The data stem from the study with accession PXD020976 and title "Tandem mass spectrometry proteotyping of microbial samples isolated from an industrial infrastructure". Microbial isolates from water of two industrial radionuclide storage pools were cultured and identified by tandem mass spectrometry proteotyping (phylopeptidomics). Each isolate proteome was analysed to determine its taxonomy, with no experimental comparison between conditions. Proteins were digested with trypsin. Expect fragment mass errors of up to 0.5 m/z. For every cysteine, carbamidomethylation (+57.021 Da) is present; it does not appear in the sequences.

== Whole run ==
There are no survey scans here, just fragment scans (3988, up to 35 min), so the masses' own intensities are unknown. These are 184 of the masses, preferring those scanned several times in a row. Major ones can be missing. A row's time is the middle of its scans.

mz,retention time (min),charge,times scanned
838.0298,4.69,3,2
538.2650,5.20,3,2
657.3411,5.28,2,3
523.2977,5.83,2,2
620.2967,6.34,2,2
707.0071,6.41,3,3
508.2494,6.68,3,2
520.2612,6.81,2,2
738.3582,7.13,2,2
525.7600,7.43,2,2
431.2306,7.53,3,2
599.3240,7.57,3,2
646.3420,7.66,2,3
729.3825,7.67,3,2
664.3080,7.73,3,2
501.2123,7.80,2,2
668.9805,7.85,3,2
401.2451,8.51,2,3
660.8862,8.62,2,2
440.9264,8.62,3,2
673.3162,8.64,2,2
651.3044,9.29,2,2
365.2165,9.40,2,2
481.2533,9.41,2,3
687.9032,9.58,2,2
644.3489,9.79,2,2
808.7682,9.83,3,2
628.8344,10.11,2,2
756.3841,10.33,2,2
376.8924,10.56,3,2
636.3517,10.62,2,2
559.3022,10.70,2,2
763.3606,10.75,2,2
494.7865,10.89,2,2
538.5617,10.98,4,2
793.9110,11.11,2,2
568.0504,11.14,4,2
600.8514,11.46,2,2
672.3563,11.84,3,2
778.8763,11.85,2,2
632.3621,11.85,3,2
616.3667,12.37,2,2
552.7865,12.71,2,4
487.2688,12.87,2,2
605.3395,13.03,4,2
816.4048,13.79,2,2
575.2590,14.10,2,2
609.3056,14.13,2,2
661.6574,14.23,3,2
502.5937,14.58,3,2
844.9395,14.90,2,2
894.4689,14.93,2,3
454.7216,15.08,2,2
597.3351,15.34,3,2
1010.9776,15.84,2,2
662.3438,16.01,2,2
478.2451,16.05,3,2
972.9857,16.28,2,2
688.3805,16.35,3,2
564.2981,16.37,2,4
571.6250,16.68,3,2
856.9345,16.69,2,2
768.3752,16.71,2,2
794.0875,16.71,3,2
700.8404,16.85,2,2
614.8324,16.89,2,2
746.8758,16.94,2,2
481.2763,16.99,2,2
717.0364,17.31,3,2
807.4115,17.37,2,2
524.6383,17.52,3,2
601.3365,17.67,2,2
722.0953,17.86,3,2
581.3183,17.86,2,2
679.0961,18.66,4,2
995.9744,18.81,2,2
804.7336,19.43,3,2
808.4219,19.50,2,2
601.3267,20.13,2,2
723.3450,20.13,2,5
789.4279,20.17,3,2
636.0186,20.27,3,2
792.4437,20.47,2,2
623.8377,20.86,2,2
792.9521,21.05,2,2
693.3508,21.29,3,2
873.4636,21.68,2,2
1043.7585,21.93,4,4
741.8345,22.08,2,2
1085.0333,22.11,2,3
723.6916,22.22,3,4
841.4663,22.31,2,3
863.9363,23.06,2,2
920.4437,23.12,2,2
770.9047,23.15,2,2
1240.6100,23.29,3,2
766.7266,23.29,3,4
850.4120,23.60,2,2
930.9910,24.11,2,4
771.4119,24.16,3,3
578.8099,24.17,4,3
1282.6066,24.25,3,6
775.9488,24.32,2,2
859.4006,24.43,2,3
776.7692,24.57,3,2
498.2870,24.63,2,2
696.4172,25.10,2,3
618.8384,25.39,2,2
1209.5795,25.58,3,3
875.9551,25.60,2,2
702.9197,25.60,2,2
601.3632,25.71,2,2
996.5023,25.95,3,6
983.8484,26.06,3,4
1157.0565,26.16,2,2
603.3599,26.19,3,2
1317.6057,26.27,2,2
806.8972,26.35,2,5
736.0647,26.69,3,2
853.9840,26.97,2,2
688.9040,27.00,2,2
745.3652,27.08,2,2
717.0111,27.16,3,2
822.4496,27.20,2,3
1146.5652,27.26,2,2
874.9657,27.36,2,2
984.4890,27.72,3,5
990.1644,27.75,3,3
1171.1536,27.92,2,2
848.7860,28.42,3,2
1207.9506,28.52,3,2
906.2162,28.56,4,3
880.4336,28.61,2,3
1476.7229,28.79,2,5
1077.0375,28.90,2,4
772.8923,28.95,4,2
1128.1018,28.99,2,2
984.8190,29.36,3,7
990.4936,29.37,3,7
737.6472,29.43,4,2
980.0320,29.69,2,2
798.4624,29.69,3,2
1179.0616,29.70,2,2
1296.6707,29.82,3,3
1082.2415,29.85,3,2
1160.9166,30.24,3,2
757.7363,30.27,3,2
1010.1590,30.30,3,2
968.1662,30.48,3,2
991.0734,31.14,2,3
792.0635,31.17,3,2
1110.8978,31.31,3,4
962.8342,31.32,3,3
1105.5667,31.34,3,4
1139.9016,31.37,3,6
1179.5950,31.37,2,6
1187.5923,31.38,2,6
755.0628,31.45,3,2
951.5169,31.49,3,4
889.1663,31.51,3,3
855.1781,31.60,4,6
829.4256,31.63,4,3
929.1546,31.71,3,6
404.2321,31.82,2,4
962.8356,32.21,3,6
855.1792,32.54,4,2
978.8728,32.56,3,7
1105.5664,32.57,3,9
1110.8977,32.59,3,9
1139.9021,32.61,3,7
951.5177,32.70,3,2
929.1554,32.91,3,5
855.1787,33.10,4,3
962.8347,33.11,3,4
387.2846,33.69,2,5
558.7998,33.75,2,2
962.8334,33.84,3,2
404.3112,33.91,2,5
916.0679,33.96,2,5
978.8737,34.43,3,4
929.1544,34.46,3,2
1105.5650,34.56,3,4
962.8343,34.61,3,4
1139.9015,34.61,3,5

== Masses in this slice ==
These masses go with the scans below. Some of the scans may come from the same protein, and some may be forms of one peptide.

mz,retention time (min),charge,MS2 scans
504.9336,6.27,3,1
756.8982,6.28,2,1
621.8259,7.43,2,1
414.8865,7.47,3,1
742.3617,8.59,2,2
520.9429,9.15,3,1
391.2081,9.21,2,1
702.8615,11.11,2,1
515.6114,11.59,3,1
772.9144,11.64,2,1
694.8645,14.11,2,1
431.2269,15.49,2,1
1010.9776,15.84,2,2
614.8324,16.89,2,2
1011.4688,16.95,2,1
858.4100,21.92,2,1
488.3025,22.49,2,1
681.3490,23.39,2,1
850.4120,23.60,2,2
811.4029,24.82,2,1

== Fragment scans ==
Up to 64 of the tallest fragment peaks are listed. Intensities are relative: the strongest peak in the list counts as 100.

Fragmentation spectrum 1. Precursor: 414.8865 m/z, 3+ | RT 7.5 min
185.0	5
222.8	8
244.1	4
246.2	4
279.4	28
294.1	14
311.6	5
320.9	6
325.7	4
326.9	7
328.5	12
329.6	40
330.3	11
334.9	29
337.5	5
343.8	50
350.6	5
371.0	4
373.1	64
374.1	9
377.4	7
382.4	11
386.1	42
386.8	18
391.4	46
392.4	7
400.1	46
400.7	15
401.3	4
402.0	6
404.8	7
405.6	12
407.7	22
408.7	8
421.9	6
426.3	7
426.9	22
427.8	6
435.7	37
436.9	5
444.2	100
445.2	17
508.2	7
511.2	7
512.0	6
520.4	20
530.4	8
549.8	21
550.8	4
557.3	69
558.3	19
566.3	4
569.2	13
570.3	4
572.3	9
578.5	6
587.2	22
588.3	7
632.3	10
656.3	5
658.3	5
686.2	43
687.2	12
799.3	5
Best candidate: SGNRGDVLAPEK (99%)
Fragment assignments:
mz,ion
373.1,y3
444.2,y4
222.8,y4 2+
557.3,y5
279.4,y5 2+
656.3,y6
328.5,y6 2+
549.8,y10 2+
578.5,y11 2+
587.2,b6
294.1,b6 2+
686.2,b7
343.8,b7 2+
799.3,b8
400.1,b8 2+
435.7,b9 2+
391.4,b8-H2O 2+
386.1,y7 2+ or y11 3+
569.2,b6-H2O or y11-H2O 2+
374.1,y3 iso1
445.2,y4 iso1
558.3,y5 iso1
588.3,b6 iso1
687.2,b7 iso1

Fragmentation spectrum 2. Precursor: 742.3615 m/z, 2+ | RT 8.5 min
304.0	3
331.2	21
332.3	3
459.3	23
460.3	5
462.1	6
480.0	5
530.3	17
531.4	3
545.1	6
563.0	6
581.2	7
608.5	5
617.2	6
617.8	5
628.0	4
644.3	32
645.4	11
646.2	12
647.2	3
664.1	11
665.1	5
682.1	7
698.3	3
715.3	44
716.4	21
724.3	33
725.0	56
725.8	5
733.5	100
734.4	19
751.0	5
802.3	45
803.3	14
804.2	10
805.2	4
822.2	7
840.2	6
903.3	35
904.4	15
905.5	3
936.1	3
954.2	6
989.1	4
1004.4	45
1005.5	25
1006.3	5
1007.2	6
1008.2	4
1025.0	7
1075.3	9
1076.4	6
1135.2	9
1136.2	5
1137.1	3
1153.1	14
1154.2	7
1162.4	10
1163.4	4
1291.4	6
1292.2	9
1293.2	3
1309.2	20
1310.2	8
Best candidate: YSASATTSANAQGVR (99%)
Fragment assignments:
mz,ion
331.2,y3
459.3,y4
530.3,y5
644.3,y6
715.3,y7
802.3,y8
903.3,y9
1004.4,y10
1075.3,y11
1162.4,y12
617.2,y13 2+
480.0,b5
581.2,b6
682.1,b7
840.2,b9
954.2,b10
698.3,y7-NH3
304.0,b3-H2O
462.1,b5-H2O
563.0,b6-H2O
664.1,b7-H2O
822.2,b9-H2O
1007.2,b11-H2O
1291.4,b14-H2O
733.5,p-H2O 2+
460.3,y4 iso1
531.4,y5 iso1
645.4,y6 iso1
665.1,b7-H2O iso1
716.4,y7 iso1
803.3,y8 iso1
904.4,y9 iso1
1005.5,y10 iso1
1076.4,y11 iso1
1163.4,y12 iso1

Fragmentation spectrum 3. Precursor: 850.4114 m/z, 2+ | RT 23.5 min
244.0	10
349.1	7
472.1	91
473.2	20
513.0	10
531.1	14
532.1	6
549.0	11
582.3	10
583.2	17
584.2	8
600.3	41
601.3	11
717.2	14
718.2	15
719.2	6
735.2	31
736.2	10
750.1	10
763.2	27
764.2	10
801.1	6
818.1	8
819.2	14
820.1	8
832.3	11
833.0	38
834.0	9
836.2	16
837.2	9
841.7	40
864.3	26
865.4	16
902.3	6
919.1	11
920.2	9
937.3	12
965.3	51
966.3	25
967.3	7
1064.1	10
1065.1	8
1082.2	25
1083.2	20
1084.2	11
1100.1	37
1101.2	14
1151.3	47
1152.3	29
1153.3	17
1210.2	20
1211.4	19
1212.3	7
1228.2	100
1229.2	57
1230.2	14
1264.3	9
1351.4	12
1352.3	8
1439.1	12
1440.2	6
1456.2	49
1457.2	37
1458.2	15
Best candidate: NSFSLWTTYQPMPK (99%)
Fragment assignments:
mz,ion
244.0,y2
472.1,y4
600.3,y5
763.2,y6
864.3,y7
965.3,y8
1151.3,y9
1264.3,y10
1351.4,y11
349.1,b3
549.0,b5
735.2,b6
836.2,b7
937.3,b8
1100.1,b9
1228.2,b10
1456.2,b12
531.1,b5-H2O
717.2,b6-H2O
718.2,b6-NH3
818.1,b7-H2O
819.2,b7-NH3
919.1,b8-H2O
1082.2,b9-H2O
473.2,y4 iso1
601.3,y5 iso1
719.2,b6-NH3 iso1
736.2,b6 iso1
764.2,y6 iso1
820.1,b7-NH3 iso1
837.2,b7 iso1
865.4,y7 iso1
966.3,y8 iso1
1083.2,b9-H2O iso1
1101.2,b9 iso1
1152.3,y9 iso1
1229.2,b10 iso1
1352.3,y11 iso1
1457.2,b12 iso1

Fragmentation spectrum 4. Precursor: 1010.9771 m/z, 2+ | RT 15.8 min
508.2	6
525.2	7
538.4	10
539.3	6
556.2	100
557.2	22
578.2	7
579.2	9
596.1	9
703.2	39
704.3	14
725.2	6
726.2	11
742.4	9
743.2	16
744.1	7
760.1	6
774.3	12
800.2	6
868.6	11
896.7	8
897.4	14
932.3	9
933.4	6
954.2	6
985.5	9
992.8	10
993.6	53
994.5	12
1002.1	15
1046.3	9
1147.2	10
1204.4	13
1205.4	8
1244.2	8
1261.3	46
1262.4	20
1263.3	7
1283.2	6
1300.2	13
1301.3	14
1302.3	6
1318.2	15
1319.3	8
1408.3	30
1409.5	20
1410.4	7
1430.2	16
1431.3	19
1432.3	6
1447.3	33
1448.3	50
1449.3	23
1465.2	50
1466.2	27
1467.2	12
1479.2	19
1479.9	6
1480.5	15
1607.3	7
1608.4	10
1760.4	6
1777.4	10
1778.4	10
Best candidate: NNGGAGAAFGGTNGTAFPNTPK (99%)
Fragment assignments:
mz,ion
556.2,y5
703.2,y6
774.3,y7
932.3,y9
1046.3,y10
1147.2,y11
1204.4,y12
1261.3,y13
1408.3,y14
1479.2,y15
1607.3,y17
896.7,y20 2+
760.1,b9
1318.2,b16
1465.2,b17
1777.4,b20
1244.2,y13-NH3
596.1,b8-NH3
743.2,b9-NH3
800.2,b10-NH3
1300.2,b16-H2O
1301.3,b16-NH3
1447.3,b17-H2O
1448.3,b17-NH3
1760.4,b20-NH3
557.2,y5 iso1
704.3,y6 iso1
744.1,b9-NH3 iso1
933.4,y9 iso1
1205.4,y12 iso1
1262.4,y13 iso1
1302.3,b16-NH3 iso1
1319.3,b16 iso1
1409.5,y14 iso1
1449.3,b17-NH3 iso1
1466.2,b17 iso1
1778.4,b20 iso1

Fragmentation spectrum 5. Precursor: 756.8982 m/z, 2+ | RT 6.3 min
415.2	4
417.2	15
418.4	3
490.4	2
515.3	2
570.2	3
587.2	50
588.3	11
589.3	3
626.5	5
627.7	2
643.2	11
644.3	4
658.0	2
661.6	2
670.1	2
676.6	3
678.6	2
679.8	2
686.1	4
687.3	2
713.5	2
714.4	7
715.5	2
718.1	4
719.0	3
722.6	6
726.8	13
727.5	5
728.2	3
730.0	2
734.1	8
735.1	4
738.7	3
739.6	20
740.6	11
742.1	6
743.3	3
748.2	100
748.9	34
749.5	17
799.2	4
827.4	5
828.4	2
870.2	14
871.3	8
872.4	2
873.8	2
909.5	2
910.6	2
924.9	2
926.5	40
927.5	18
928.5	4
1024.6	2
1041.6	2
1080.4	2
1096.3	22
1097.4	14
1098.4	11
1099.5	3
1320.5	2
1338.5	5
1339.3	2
Against scan 1, the neutral mass is about 270.14 Da heavier. The peaks in common include that scan's b6, b7 and b8. Shifted by that mass: scan 1's y3 to 643.2 (y5 here), y4 to 714.4 (y6 here), y5 to 827.4 (y7 here), y6 to 926.5 (y8 here).
Best candidate: SGNRGDVLAPEKNR (99%)
Fragment assignments:
mz,ion
417.2,y3
643.2,y5
714.4,y6
827.4,y7
926.5,y8
1041.6,y9
415.2,b4
587.2,b6
686.1,b7
799.2,b8
870.2,b9
1096.3,b11
1338.5,b13
909.5,y8-NH3
1024.6,y9-NH3
1080.4,y10-H2O
570.2,b6-NH3
1320.5,b13-H2O
748.2,p-H2O 2+
418.4,y3 iso1
588.3,b6 iso1
644.3,y5 iso1
687.3,b7 iso1
715.5,y6 iso1
828.4,y7 iso1
871.3,b9 iso1
927.5,y8 iso1
1097.4,b11 iso1
1339.3,b13 iso1

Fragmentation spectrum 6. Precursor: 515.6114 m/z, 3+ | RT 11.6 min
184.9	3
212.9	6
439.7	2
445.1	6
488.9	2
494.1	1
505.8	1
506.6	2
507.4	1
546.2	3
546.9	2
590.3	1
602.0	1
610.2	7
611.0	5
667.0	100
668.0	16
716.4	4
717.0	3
Best candidate: IVLQDGTAAMAGNKR (90%)
Fragment assignments:
mz,ion
546.2,y11 2+
610.2,y12 2+
667.0,y13 2+
445.1,y13 3+
716.4,y14 2+

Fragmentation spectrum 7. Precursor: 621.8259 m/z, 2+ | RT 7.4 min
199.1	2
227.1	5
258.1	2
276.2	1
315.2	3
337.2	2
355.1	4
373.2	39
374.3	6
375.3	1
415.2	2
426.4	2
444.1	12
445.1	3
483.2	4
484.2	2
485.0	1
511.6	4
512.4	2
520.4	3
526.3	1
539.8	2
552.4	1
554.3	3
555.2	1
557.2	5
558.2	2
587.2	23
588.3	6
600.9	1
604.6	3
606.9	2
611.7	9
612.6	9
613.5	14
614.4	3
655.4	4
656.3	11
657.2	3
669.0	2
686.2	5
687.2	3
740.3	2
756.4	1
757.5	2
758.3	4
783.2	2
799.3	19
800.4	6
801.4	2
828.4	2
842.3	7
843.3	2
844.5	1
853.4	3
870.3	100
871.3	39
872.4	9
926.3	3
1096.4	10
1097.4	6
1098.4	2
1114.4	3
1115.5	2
The same neutral mass as scan 1, at another charge and at about the same time. Recurring here: scan 1's b6, b7, b8, y3, y4, y5 and y6.
Best candidate: SGNRGDVLAPEK (99%)
Fragment assignments:
mz,ion
373.2,y3
444.1,y4
557.2,y5
656.3,y6
587.2,b6
686.2,b7
799.3,b8
870.3,b9
1096.4,b11
355.1,y3-H2O
853.4,b9-NH3
842.3,a9
613.5,p-NH3 2+
374.3,y3 iso1
445.1,y4 iso1
558.2,y5 iso1
588.3,b6 iso1
657.2,y6 iso1
687.2,b7 iso1
800.4,b8 iso1
871.3,b9 iso1
1097.4,b11 iso1

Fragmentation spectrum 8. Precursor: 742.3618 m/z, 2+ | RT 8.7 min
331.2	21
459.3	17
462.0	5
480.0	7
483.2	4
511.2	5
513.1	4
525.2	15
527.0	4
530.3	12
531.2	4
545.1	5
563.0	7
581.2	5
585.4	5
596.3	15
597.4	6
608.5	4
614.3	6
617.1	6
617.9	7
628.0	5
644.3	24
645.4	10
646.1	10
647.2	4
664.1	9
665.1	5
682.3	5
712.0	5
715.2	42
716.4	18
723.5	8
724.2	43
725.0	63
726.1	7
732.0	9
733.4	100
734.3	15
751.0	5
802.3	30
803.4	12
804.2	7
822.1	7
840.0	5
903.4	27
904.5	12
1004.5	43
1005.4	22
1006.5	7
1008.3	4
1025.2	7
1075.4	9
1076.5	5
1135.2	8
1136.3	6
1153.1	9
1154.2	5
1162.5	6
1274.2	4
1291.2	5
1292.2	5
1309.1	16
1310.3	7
Same precursor as scan 2 and at about the same time. Shared peaks include that scan's y5, y6, y7, y8, y9, y10, y11 and y12.
Best candidate: YSASATTSANAQGVR (99%)
Fragment assignments:
mz,ion
331.2,y3
459.3,y4
530.3,y5
644.3,y6
715.2,y7
802.3,y8
903.4,y9
1004.5,y10
1075.4,y11
1162.5,y12
480.0,b5
581.2,b6
682.3,b7
1025.2,b11
462.0,b5-H2O
563.0,b6-H2O
664.1,b7-H2O
1008.3,b11-NH3
733.4,p-H2O 2+
531.2,y5 iso1
645.4,y6 iso1
665.1,b7-H2O iso1
716.4,y7 iso1
803.4,y8 iso1
904.5,y9 iso1
1005.4,y10 iso1
1076.5,y11 iso1

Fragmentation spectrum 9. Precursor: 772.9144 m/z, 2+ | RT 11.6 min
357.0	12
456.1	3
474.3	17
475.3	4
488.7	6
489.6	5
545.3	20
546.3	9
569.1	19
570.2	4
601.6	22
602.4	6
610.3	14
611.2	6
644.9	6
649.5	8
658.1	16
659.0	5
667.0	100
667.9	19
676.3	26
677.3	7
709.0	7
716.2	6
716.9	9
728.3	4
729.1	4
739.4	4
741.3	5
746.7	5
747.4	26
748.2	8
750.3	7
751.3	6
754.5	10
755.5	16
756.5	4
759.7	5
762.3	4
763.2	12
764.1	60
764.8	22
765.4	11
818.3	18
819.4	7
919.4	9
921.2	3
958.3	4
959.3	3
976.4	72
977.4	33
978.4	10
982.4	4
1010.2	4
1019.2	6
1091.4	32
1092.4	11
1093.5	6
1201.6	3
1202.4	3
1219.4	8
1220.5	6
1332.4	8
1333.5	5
Best candidate: IVLQDGTAAMAGNKR (99%)
Fragment assignments:
mz,ion
474.3,y4
545.3,y5
676.3,y6
747.4,y7
818.3,y8
919.4,y9
976.4,y10
488.7,y10 2+
1091.4,y11
1219.4,y12
610.3,y12 2+
667.0,y13 2+
569.1,b5
958.3,y10-H2O
1201.6,y12-H2O
1202.4,y12-NH3
982.4,b10-H2O
764.1,p-H2O 2+
475.3,y4 iso1
546.3,y5 iso1
570.2,b5 iso1
677.3,y6 iso1
748.2,y7 iso1
819.4,y8 iso1
977.4,y10 iso1
1092.4,y11 iso1
1220.5,y12 iso1

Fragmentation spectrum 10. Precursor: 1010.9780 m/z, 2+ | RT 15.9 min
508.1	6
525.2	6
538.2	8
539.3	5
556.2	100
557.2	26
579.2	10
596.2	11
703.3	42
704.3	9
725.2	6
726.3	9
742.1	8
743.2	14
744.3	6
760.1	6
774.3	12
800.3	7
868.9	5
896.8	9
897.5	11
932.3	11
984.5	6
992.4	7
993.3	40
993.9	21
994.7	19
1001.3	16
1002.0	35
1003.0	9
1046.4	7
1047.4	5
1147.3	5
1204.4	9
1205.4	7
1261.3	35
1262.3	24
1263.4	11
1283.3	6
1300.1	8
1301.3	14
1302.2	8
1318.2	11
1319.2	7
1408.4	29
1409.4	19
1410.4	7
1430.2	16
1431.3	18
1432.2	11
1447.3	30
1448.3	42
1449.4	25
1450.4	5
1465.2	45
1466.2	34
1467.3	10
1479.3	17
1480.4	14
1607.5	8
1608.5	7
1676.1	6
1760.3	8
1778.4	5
Same precursor as scan 4 and at about the same time. The peaks in common include scan 4's y10, y11, y12, y13, y14, y15, y17 and y20 2+.
Best candidate: NNGGAGAAFGGTNGTAFPNTPK (99%)
Fragment assignments:
mz,ion
556.2,y5
703.3,y6
774.3,y7
932.3,y9
1046.4,y10
1147.3,y11
1204.4,y12
1261.3,y13
1408.4,y14
1479.3,y15
1607.5,y17
896.8,y20 2+
760.1,b9
1318.2,b16
1465.2,b17
525.2,b7-NH3
742.1,b9-H2O
743.2,b9-NH3
1301.3,b16-NH3
1447.3,b17-H2O
1448.3,b17-NH3
1760.3,b20-NH3
1002.0,p-H2O 2+
557.2,y5 iso1
704.3,y6 iso1
744.3,b9-NH3 iso1
1047.4,y10 iso1
1205.4,y12 iso1
1262.3,y13 iso1
1302.2,b16-NH3 iso1
1319.2,b16 iso1
1409.4,y14 iso1
1449.4,b17-NH3 iso1
1466.2,b17 iso1
1480.4,y15 iso1
1608.5,y17 iso1

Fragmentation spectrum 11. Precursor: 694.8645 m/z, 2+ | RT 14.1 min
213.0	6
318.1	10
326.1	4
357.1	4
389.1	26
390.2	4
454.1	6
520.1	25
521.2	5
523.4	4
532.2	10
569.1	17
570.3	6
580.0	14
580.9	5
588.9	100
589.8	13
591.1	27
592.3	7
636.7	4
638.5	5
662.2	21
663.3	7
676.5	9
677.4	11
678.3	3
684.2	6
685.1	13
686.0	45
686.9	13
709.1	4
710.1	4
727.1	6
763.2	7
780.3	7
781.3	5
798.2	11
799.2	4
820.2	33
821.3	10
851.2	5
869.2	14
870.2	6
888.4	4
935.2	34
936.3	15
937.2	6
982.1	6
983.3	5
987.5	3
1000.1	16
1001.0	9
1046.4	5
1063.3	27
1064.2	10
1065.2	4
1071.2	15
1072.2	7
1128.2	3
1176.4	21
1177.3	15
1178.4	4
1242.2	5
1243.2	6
Relative to scan 9, the neutral mass is about 156.10 Da lighter. The peaks in common include that scan's b5. Shifted by that mass: scan 9's y4 to 318.1 (y3 here), y5 to 389.1 (y4 here), y6 to 520.1 (y5 here), y7 to 591.1 (y6 here), y8 to 662.2 (y7 here).
Best candidate: IVLQDGTAAMAGNK (99%)
Fragment assignments:
mz,ion
318.1,y3
389.1,y4
520.1,y5
591.1,y6
662.2,y7
763.2,y8
820.2,y9
935.2,y10
1063.3,y11
532.2,y11 2+
1176.4,y12
588.9,y12 2+
213.0,b2
326.1,b3
454.1,b4
569.1,b5
727.1,b7
798.2,b8
869.2,b9
1071.2,b11
709.1,b7-H2O
780.3,b8-H2O
851.2,b9-H2O
686.0,p-H2O 2+
390.2,y4 iso1
521.2,y5 iso1
592.3,y6 iso1
663.3,y7 iso1
799.2,b8 iso1
821.3,y9 iso1
870.2,b9 iso1
936.3,y10 iso1
1064.2,y11 iso1
1072.2,b11 iso1
1177.3,y12 iso1

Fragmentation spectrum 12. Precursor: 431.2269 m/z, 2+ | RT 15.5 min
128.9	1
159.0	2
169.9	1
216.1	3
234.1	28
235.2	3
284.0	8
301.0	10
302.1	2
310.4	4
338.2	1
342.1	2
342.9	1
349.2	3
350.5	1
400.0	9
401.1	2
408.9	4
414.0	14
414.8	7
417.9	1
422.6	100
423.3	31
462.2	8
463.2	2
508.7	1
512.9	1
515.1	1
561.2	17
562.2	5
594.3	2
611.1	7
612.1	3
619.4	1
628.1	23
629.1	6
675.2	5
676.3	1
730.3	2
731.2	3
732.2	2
Best candidate: WNVLDSK (99%)
Fragment assignments:
mz,ion
234.1,y2
349.2,y3
462.2,y4
561.2,y5
675.2,y6
301.0,b2
400.0,b3
628.1,b5
216.1,y2-H2O
284.0,b2-NH3
611.1,b5-NH3
401.1,b3 iso1
463.2,y4 iso1
562.2,y5 iso1
612.1,b5-NH3 iso1
629.1,b5 iso1
676.3,y6 iso1

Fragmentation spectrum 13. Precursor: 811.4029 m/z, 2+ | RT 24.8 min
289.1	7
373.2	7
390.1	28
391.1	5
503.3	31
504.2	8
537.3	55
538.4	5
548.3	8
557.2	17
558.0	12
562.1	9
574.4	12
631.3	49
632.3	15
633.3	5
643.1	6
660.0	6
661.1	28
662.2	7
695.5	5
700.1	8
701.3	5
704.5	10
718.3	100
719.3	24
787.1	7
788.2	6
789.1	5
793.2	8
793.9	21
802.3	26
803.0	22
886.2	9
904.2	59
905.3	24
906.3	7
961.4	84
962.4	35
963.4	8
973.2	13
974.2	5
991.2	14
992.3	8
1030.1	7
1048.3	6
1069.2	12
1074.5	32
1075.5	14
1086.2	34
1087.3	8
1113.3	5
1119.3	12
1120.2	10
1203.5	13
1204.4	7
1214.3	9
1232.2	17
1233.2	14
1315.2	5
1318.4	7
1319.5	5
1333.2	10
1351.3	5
Best candidate: VDGFELGWSGALTNR (99%)
Fragment assignments:
mz,ion
289.1,y2
390.1,y3
503.3,y4
574.4,y5
631.3,y6
718.3,y7
961.4,y9
1074.5,y10
1203.5,y11
704.5,y13 2+
548.3,b5
661.1,b6
991.2,b9
1048.3,b10
1119.3,b11
373.2,y3-NH3
557.2,y5-NH3
643.1,b6-H2O
700.1,b7-H2O or y7-H2O
904.2,y8 or b8
802.3,p-H2O 2+
504.2,y4 iso1
632.3,y6 iso1
662.2,b6 iso1
719.3,y7 iso1
962.4,y9 iso1
992.3,b9 iso1
1075.5,y10 iso1
1120.2,b11 iso1
1204.4,y11 iso1

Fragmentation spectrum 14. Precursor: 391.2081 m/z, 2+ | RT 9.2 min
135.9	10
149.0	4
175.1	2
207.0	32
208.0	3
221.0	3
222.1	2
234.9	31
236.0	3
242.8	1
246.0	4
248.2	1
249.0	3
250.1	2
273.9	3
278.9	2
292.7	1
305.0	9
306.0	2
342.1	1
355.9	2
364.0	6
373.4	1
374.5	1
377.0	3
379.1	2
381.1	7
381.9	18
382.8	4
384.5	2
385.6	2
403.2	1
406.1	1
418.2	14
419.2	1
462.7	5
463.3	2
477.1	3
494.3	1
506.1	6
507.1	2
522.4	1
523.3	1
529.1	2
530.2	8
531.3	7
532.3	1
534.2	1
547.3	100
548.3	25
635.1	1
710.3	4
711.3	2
Best candidate: AYELGTK (50%); else AYEIGTK (50%)
Fragment assignments (best match):
mz,ion
305.0,y3
418.2,y4
547.3,y5
710.3,y6
234.9,b2
364.0,b3
477.1,b4
530.2,y5-NH3
207.0,a2
506.1,a5
381.9,p-H2O 2+
135.9,immonium Y
419.2,y4 iso1
548.3,y5 iso1
711.3,y6 iso1

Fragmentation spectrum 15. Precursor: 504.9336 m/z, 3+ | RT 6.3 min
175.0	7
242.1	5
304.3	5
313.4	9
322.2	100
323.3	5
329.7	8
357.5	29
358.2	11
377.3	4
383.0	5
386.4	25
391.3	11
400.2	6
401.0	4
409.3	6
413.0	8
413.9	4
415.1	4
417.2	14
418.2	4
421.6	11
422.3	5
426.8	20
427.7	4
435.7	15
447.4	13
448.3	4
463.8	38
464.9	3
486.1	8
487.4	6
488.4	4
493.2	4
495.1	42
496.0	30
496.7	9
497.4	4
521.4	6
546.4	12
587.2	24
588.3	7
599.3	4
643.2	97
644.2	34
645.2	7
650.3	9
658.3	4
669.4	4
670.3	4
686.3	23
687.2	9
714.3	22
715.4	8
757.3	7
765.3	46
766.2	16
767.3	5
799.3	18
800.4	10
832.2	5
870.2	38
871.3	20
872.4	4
Same neutral mass as scan 5, at another charge and at about the same time. Shared peaks include that scan's b6, b7, b8, y3, y5 and y6.
Best candidate: SGNRGDVLAPEKNR (99%)
Fragment assignments:
mz,ion
175.0,y1
417.2,y3
546.4,y4
643.2,y5
322.2,y5 2+
714.3,y6
357.5,y6 2+
463.8,y8 2+
521.4,y9 2+
587.2,b6
686.3,b7
799.3,b8
435.7,b9 2+
242.1,b3-NH3
391.3,b8-H2O 2+
426.8,b9-H2O 2+
418.2,y3 iso1
588.3,b6 iso1
644.2,y5 iso1
687.2,b7 iso1
715.4,y6 iso1
800.4,b8 iso1

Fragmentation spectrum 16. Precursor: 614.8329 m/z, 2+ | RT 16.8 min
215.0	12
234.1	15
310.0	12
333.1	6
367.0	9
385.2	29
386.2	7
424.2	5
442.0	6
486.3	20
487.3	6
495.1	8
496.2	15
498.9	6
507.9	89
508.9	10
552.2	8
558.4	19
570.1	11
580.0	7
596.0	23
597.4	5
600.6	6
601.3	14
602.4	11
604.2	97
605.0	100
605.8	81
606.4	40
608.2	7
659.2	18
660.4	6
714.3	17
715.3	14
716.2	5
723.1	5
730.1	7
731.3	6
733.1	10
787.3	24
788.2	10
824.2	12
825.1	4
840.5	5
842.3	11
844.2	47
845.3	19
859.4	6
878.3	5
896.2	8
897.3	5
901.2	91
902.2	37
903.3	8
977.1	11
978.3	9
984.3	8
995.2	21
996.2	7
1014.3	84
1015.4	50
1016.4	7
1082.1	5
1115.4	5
Best candidate: LTLGGGAYYVSK (99%)
Fragment assignments:
mz,ion
234.1,y2
333.1,y3
496.2,y4
659.2,y5
730.1,y6
787.3,y7
844.2,y8
901.2,y9
1014.3,y10
507.9,y10 2+
1115.4,y11
558.4,y11 2+
215.0,b2
385.2,b4
570.1,b7
733.1,b8
896.2,b9
995.2,b10
310.0,b3-H2O
367.0,b4-H2O
424.2,b5-H2O
552.2,b7-H2O
878.3,b9-H2O
386.2,b4 iso1
660.4,y5 iso1
788.2,y7 iso1
845.3,y8 iso1
897.3,b9 iso1
902.2,y9 iso1
996.2,b10 iso1
1015.4,y10 iso1

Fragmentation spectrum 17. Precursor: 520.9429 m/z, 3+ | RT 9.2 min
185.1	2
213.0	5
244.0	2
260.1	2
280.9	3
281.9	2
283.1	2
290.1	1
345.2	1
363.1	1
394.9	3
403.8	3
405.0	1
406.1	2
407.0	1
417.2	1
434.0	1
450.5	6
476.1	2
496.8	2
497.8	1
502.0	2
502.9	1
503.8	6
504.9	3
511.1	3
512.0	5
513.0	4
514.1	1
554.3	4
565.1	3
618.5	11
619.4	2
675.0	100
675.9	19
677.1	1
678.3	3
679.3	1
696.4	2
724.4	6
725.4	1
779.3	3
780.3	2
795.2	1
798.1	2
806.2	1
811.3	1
Relative to scan 6, this peptide measures about 15.99 Da heavier. Shifted by that mass, divided by the ion's charge: that scan's y11 2+ to 554.3, y12 2+ to 618.5, y13 2+ to 675.0, y13 3+ to 450.5, y14 2+ to 724.4.
Best candidate: IVLQDGTAAM[Oxidation]AGNKR (99%)
Fragment assignments:
mz,ion
554.3,y11 2+
618.5,y12 2+
675.0,y13 2+
450.5,y13 3+
724.4,y14 2+
213.0,b2
185.1,a2

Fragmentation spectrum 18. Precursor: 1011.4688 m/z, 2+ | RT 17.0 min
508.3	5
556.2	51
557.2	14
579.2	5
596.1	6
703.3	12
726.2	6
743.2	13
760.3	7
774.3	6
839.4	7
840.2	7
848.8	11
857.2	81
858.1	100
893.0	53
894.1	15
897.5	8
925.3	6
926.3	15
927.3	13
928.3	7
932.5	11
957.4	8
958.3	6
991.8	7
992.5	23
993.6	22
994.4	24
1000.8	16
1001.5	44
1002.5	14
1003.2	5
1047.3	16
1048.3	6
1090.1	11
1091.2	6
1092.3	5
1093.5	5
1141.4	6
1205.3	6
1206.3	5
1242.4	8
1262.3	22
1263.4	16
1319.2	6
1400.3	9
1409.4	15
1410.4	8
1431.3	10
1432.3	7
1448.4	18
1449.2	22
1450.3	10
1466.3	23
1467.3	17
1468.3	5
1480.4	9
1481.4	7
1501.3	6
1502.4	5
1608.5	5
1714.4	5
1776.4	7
Relative to scan 10, this peptide measures about 0.98 Da heavier. Recurring here: scan 10's b9, y5, y6, y7 and y9.
Best candidate: NNGGAGAAFGGTN[Deamidated]GTAFPNTPK (99%)
Fragment assignments:
mz,ion
556.2,y5
703.3,y6
774.3,y7
932.5,y9
1047.3,y10
1205.3,y12
1262.3,y13
1409.4,y14
1480.4,y15
1608.5,y17
840.2,y18 2+
897.5,y20 2+
760.3,b9
1090.1,b13
1319.2,b16
1466.3,b17
596.1,b8-NH3
743.2,b9-NH3
957.4,b12-H2O
1448.4,b17-H2O
857.2,y8-H2O or b11-NH3
557.2,y5 iso1
1048.3,y10 iso1
1091.2,b13 iso1
1263.4,y13 iso1
1410.4,y14 iso1
1467.3,b17 iso1
1481.4,y15 iso1

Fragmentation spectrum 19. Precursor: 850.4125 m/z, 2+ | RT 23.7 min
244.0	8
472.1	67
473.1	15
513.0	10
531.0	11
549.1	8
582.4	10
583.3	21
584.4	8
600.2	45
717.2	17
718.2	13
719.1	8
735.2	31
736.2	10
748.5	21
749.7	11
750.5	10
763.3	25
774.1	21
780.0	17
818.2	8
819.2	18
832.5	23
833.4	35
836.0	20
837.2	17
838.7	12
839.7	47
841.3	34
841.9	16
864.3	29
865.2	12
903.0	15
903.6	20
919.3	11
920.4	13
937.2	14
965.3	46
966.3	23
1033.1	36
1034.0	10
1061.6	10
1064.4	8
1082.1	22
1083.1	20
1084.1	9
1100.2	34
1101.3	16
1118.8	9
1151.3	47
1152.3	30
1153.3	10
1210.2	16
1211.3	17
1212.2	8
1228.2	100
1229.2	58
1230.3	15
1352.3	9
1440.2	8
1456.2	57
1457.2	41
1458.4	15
The same precursor as scan 3 and at about the same time. The peaks in common include scan 3's b12, y2, y4, y5, y6, y7, y8 and y9.
Best candidate: NSFSLWTTYQPMPK (99%)
Fragment assignments:
mz,ion
244.0,y2
472.1,y4
600.2,y5
763.3,y6
864.3,y7
965.3,y8
1151.3,y9
549.1,b5
735.2,b6
836.0,b7
937.2,b8
1100.2,b9
1228.2,b10
1456.2,b12
531.0,b5-H2O
717.2,b6-H2O
818.2,b7-H2O
819.2,b7-NH3
919.3,b8-H2O
1211.3,b10-NH3
841.3,p-H2O 2+
473.1,y4 iso1
736.2,b6 iso1
865.2,y7 iso1
966.3,y8 iso1
1101.3,b9 iso1
1152.3,y9 iso1
1212.2,b10-NH3 iso1
1229.2,b10 iso1
1457.2,b12 iso1

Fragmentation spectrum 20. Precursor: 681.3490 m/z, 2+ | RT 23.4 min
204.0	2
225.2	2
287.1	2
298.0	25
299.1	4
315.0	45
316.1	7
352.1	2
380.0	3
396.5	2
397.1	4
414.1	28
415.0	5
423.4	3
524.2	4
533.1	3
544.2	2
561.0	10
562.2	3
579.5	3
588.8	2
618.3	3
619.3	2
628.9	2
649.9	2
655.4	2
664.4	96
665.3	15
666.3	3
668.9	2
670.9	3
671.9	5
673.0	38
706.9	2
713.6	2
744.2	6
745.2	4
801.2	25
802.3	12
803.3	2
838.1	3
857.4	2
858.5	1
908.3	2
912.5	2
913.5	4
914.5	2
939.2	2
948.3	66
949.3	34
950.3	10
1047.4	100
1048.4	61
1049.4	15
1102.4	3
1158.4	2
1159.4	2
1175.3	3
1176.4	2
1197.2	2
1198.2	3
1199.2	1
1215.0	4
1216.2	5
Best candidate: WQVFGGYTYLK (99%)
Fragment assignments:
mz,ion
744.2,y6
801.2,y7
948.3,y8
1047.4,y9
315.0,b2
414.1,b3
561.0,b4
838.1,b7
1102.4,b9
1158.4,y10-NH3
298.0,b2-NH3
397.1,b3-NH3
287.1,a2
533.1,a4
415.0,b3 iso1
745.2,y6 iso1
802.3,y7 iso1
949.3,y8 iso1
1048.4,y9 iso1
1159.4,y10-NH3 iso1

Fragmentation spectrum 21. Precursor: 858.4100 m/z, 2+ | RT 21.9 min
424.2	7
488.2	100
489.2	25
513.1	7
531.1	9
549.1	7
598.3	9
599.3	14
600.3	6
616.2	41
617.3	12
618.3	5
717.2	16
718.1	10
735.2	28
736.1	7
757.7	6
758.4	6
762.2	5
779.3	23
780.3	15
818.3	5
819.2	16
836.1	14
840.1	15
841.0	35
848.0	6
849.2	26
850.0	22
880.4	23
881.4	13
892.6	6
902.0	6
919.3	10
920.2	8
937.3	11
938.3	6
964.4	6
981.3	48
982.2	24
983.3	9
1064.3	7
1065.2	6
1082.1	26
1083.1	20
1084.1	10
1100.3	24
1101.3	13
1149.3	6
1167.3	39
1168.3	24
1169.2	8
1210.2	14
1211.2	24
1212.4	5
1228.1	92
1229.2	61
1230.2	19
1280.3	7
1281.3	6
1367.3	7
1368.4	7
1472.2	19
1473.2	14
Against scan 19, this peptide measures about 15.99 Da heavier. The peaks in common include that scan's b5, b6, b7, b8, b9 and b10. Moved by the same mass: scan 19's y4 to 488.2, y5 to 616.2, y6 to 779.3, y7 to 880.4, y8 to 981.3.
Best candidate: NSFSLWTTYQPM[Oxidation]PK (99%)
Fragment assignments:
mz,ion
488.2,y4
616.2,y5
779.3,y6
880.4,y7
981.3,y8
1167.3,y9
1280.3,y10
1367.3,y11
757.7,y12 2+
549.1,b5
735.2,b6
836.1,b7
937.3,b8
1100.3,b9
1228.1,b10
762.2,y6-NH3
964.4,y8-NH3
1149.3,y9-H2O
531.1,b5-H2O
717.2,b6-H2O
818.3,b7-H2O
819.2,b7-NH3
919.3,b8-H2O
849.2,p-H2O 2+
489.2,y4 iso1
617.3,y5 iso1
736.1,b6 iso1
780.3,y6 iso1
881.4,y7 iso1
938.3,b8 iso1
982.2,y8 iso1
1101.3,b9 iso1
1168.3,y9 iso1
1229.2,b10 iso1
1281.3,y10 iso1
1368.4,y11 iso1

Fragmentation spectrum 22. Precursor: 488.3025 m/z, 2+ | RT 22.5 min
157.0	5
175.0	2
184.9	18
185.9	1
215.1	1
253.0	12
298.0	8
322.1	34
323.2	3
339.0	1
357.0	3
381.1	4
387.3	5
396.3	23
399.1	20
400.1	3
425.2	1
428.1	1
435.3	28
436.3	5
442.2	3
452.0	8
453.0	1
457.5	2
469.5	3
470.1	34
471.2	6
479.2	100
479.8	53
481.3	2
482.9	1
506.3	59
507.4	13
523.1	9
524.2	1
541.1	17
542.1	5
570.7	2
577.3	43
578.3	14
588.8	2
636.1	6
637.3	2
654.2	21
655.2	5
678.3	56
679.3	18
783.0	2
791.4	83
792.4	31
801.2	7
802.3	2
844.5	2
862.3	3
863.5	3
Best candidate: LALTAAIFR (99%)
Fragment assignments:
mz,ion
175.0,y1
322.1,y2
435.3,y3
506.3,y4
577.3,y5
678.3,y6
791.4,y7
396.3,y7 2+
862.3,y8
184.9,b2
298.0,b3
399.1,b4
470.1,b5
541.1,b6
654.2,b7
381.1,b4-H2O
452.0,b5-H2O
523.1,b6-H2O
442.2,a5
479.2,p-H2O 2+
400.1,b4 iso1
436.3,y3 iso1
453.0,b5-H2O iso1
471.2,b5 iso1
507.4,y4 iso1
524.2,b6-H2O iso1
542.1,b6 iso1
578.3,y5 iso1
655.2,b7 iso1
679.3,y6 iso1
792.4,y7 iso1

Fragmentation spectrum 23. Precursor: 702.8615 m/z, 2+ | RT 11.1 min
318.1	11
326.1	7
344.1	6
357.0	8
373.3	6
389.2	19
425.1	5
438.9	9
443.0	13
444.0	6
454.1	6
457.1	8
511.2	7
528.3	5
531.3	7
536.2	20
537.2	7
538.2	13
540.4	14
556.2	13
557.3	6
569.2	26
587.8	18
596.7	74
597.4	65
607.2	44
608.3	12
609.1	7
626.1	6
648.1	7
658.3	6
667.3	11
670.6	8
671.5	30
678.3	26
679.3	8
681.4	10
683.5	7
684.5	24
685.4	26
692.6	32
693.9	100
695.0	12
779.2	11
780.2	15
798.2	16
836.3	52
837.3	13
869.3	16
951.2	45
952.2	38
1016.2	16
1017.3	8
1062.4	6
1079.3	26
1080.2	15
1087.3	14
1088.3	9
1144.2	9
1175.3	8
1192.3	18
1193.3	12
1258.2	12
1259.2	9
Compared with scan 11, the neutral mass is about 15.99 Da heavier. Recurring here: scan 11's b3, b4, b5, b8, b9, y3 and y4. Shifted by that mass: scan 11's b11 to 1087.3, y5 to 536.2, y6 to 607.2, y7 to 678.3, y8 to 779.2.
Best candidate: IVLQDGTAAM[Oxidation]AGNK (99%)
Fragment assignments:
mz,ion
318.1,y3
389.2,y4
536.2,y5
607.2,y6
678.3,y7
779.2,y8
836.3,y9
951.2,y10
1079.3,y11
540.4,y11 2+
1192.3,y12
596.7,y12 2+
326.1,b3
454.1,b4
569.2,b5
626.1,b6
798.2,b8
869.3,b9
1016.2,b10
1087.3,b11
1144.2,b12
1062.4,y11-NH3
1175.3,y12-NH3
780.2,b8-H2O
693.9,p-H2O 2+
537.2,y5 iso1
608.3,y6 iso1
679.3,y7 iso1
837.3,y9 iso1
1017.3,b10 iso1
1080.2,y11 iso1
1088.3,b11 iso1
1193.3,y12 iso1

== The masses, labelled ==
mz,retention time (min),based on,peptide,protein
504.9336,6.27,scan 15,SGNRGDVLAPEKNR,bfrD
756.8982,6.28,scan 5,SGNRGDVLAPEKNR,bfrD
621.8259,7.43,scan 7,SGNRGDVLAPEK,bfrD
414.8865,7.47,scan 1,SGNRGDVLAPEK,bfrD
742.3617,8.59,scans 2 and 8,YSASATTSANAQGVR,bfrD
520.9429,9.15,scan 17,IVLQDGTAAM[Oxidation]AGNKR,bfrD
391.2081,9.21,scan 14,AYELGTK (I or L uncertain),bfrD
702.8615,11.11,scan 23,IVLQDGTAAM[Oxidation]AGNK,bfrD
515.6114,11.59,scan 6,IVLQDGTAAMAGNKR,bfrD
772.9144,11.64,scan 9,IVLQDGTAAMAGNKR,bfrD
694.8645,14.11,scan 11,IVLQDGTAAMAGNK,bfrD
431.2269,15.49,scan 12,WNVLDSK,bfrD
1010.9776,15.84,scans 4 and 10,NNGGAGAAFGGTNGTAFPNTPK,bfrD
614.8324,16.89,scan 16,LTLGGGAYYVSK,bfrD
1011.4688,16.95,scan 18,NNGGAGAAFGGTN[Deamidated]GTAFPNTPK,bfrD
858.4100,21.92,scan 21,NSFSLWTTYQPM[Oxidation]PK,bfrD
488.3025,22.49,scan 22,LALTAAIFR,bfrD
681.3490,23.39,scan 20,WQVFGGYTYLK,bfrD
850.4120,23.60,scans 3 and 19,NSFSLWTTYQPMPK,bfrD
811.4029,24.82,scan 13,VDGFELGWSGALTNR,bfrD

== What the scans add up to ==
- Scans 1, 2, 3, 4, 5, 6, 7, 8, 9, 10, 11, 12, 13, 14, 15, 16, 17, 18, 19, 20, 21, 22 and 23: 13 peptides of TonB-dependent receptor BfrD (bfrD, A0ABM9IQM6, Ralstonia pickettii). These scans cover residues 483-497, 552-588, 596-636 and 641-688 of its 759 residues.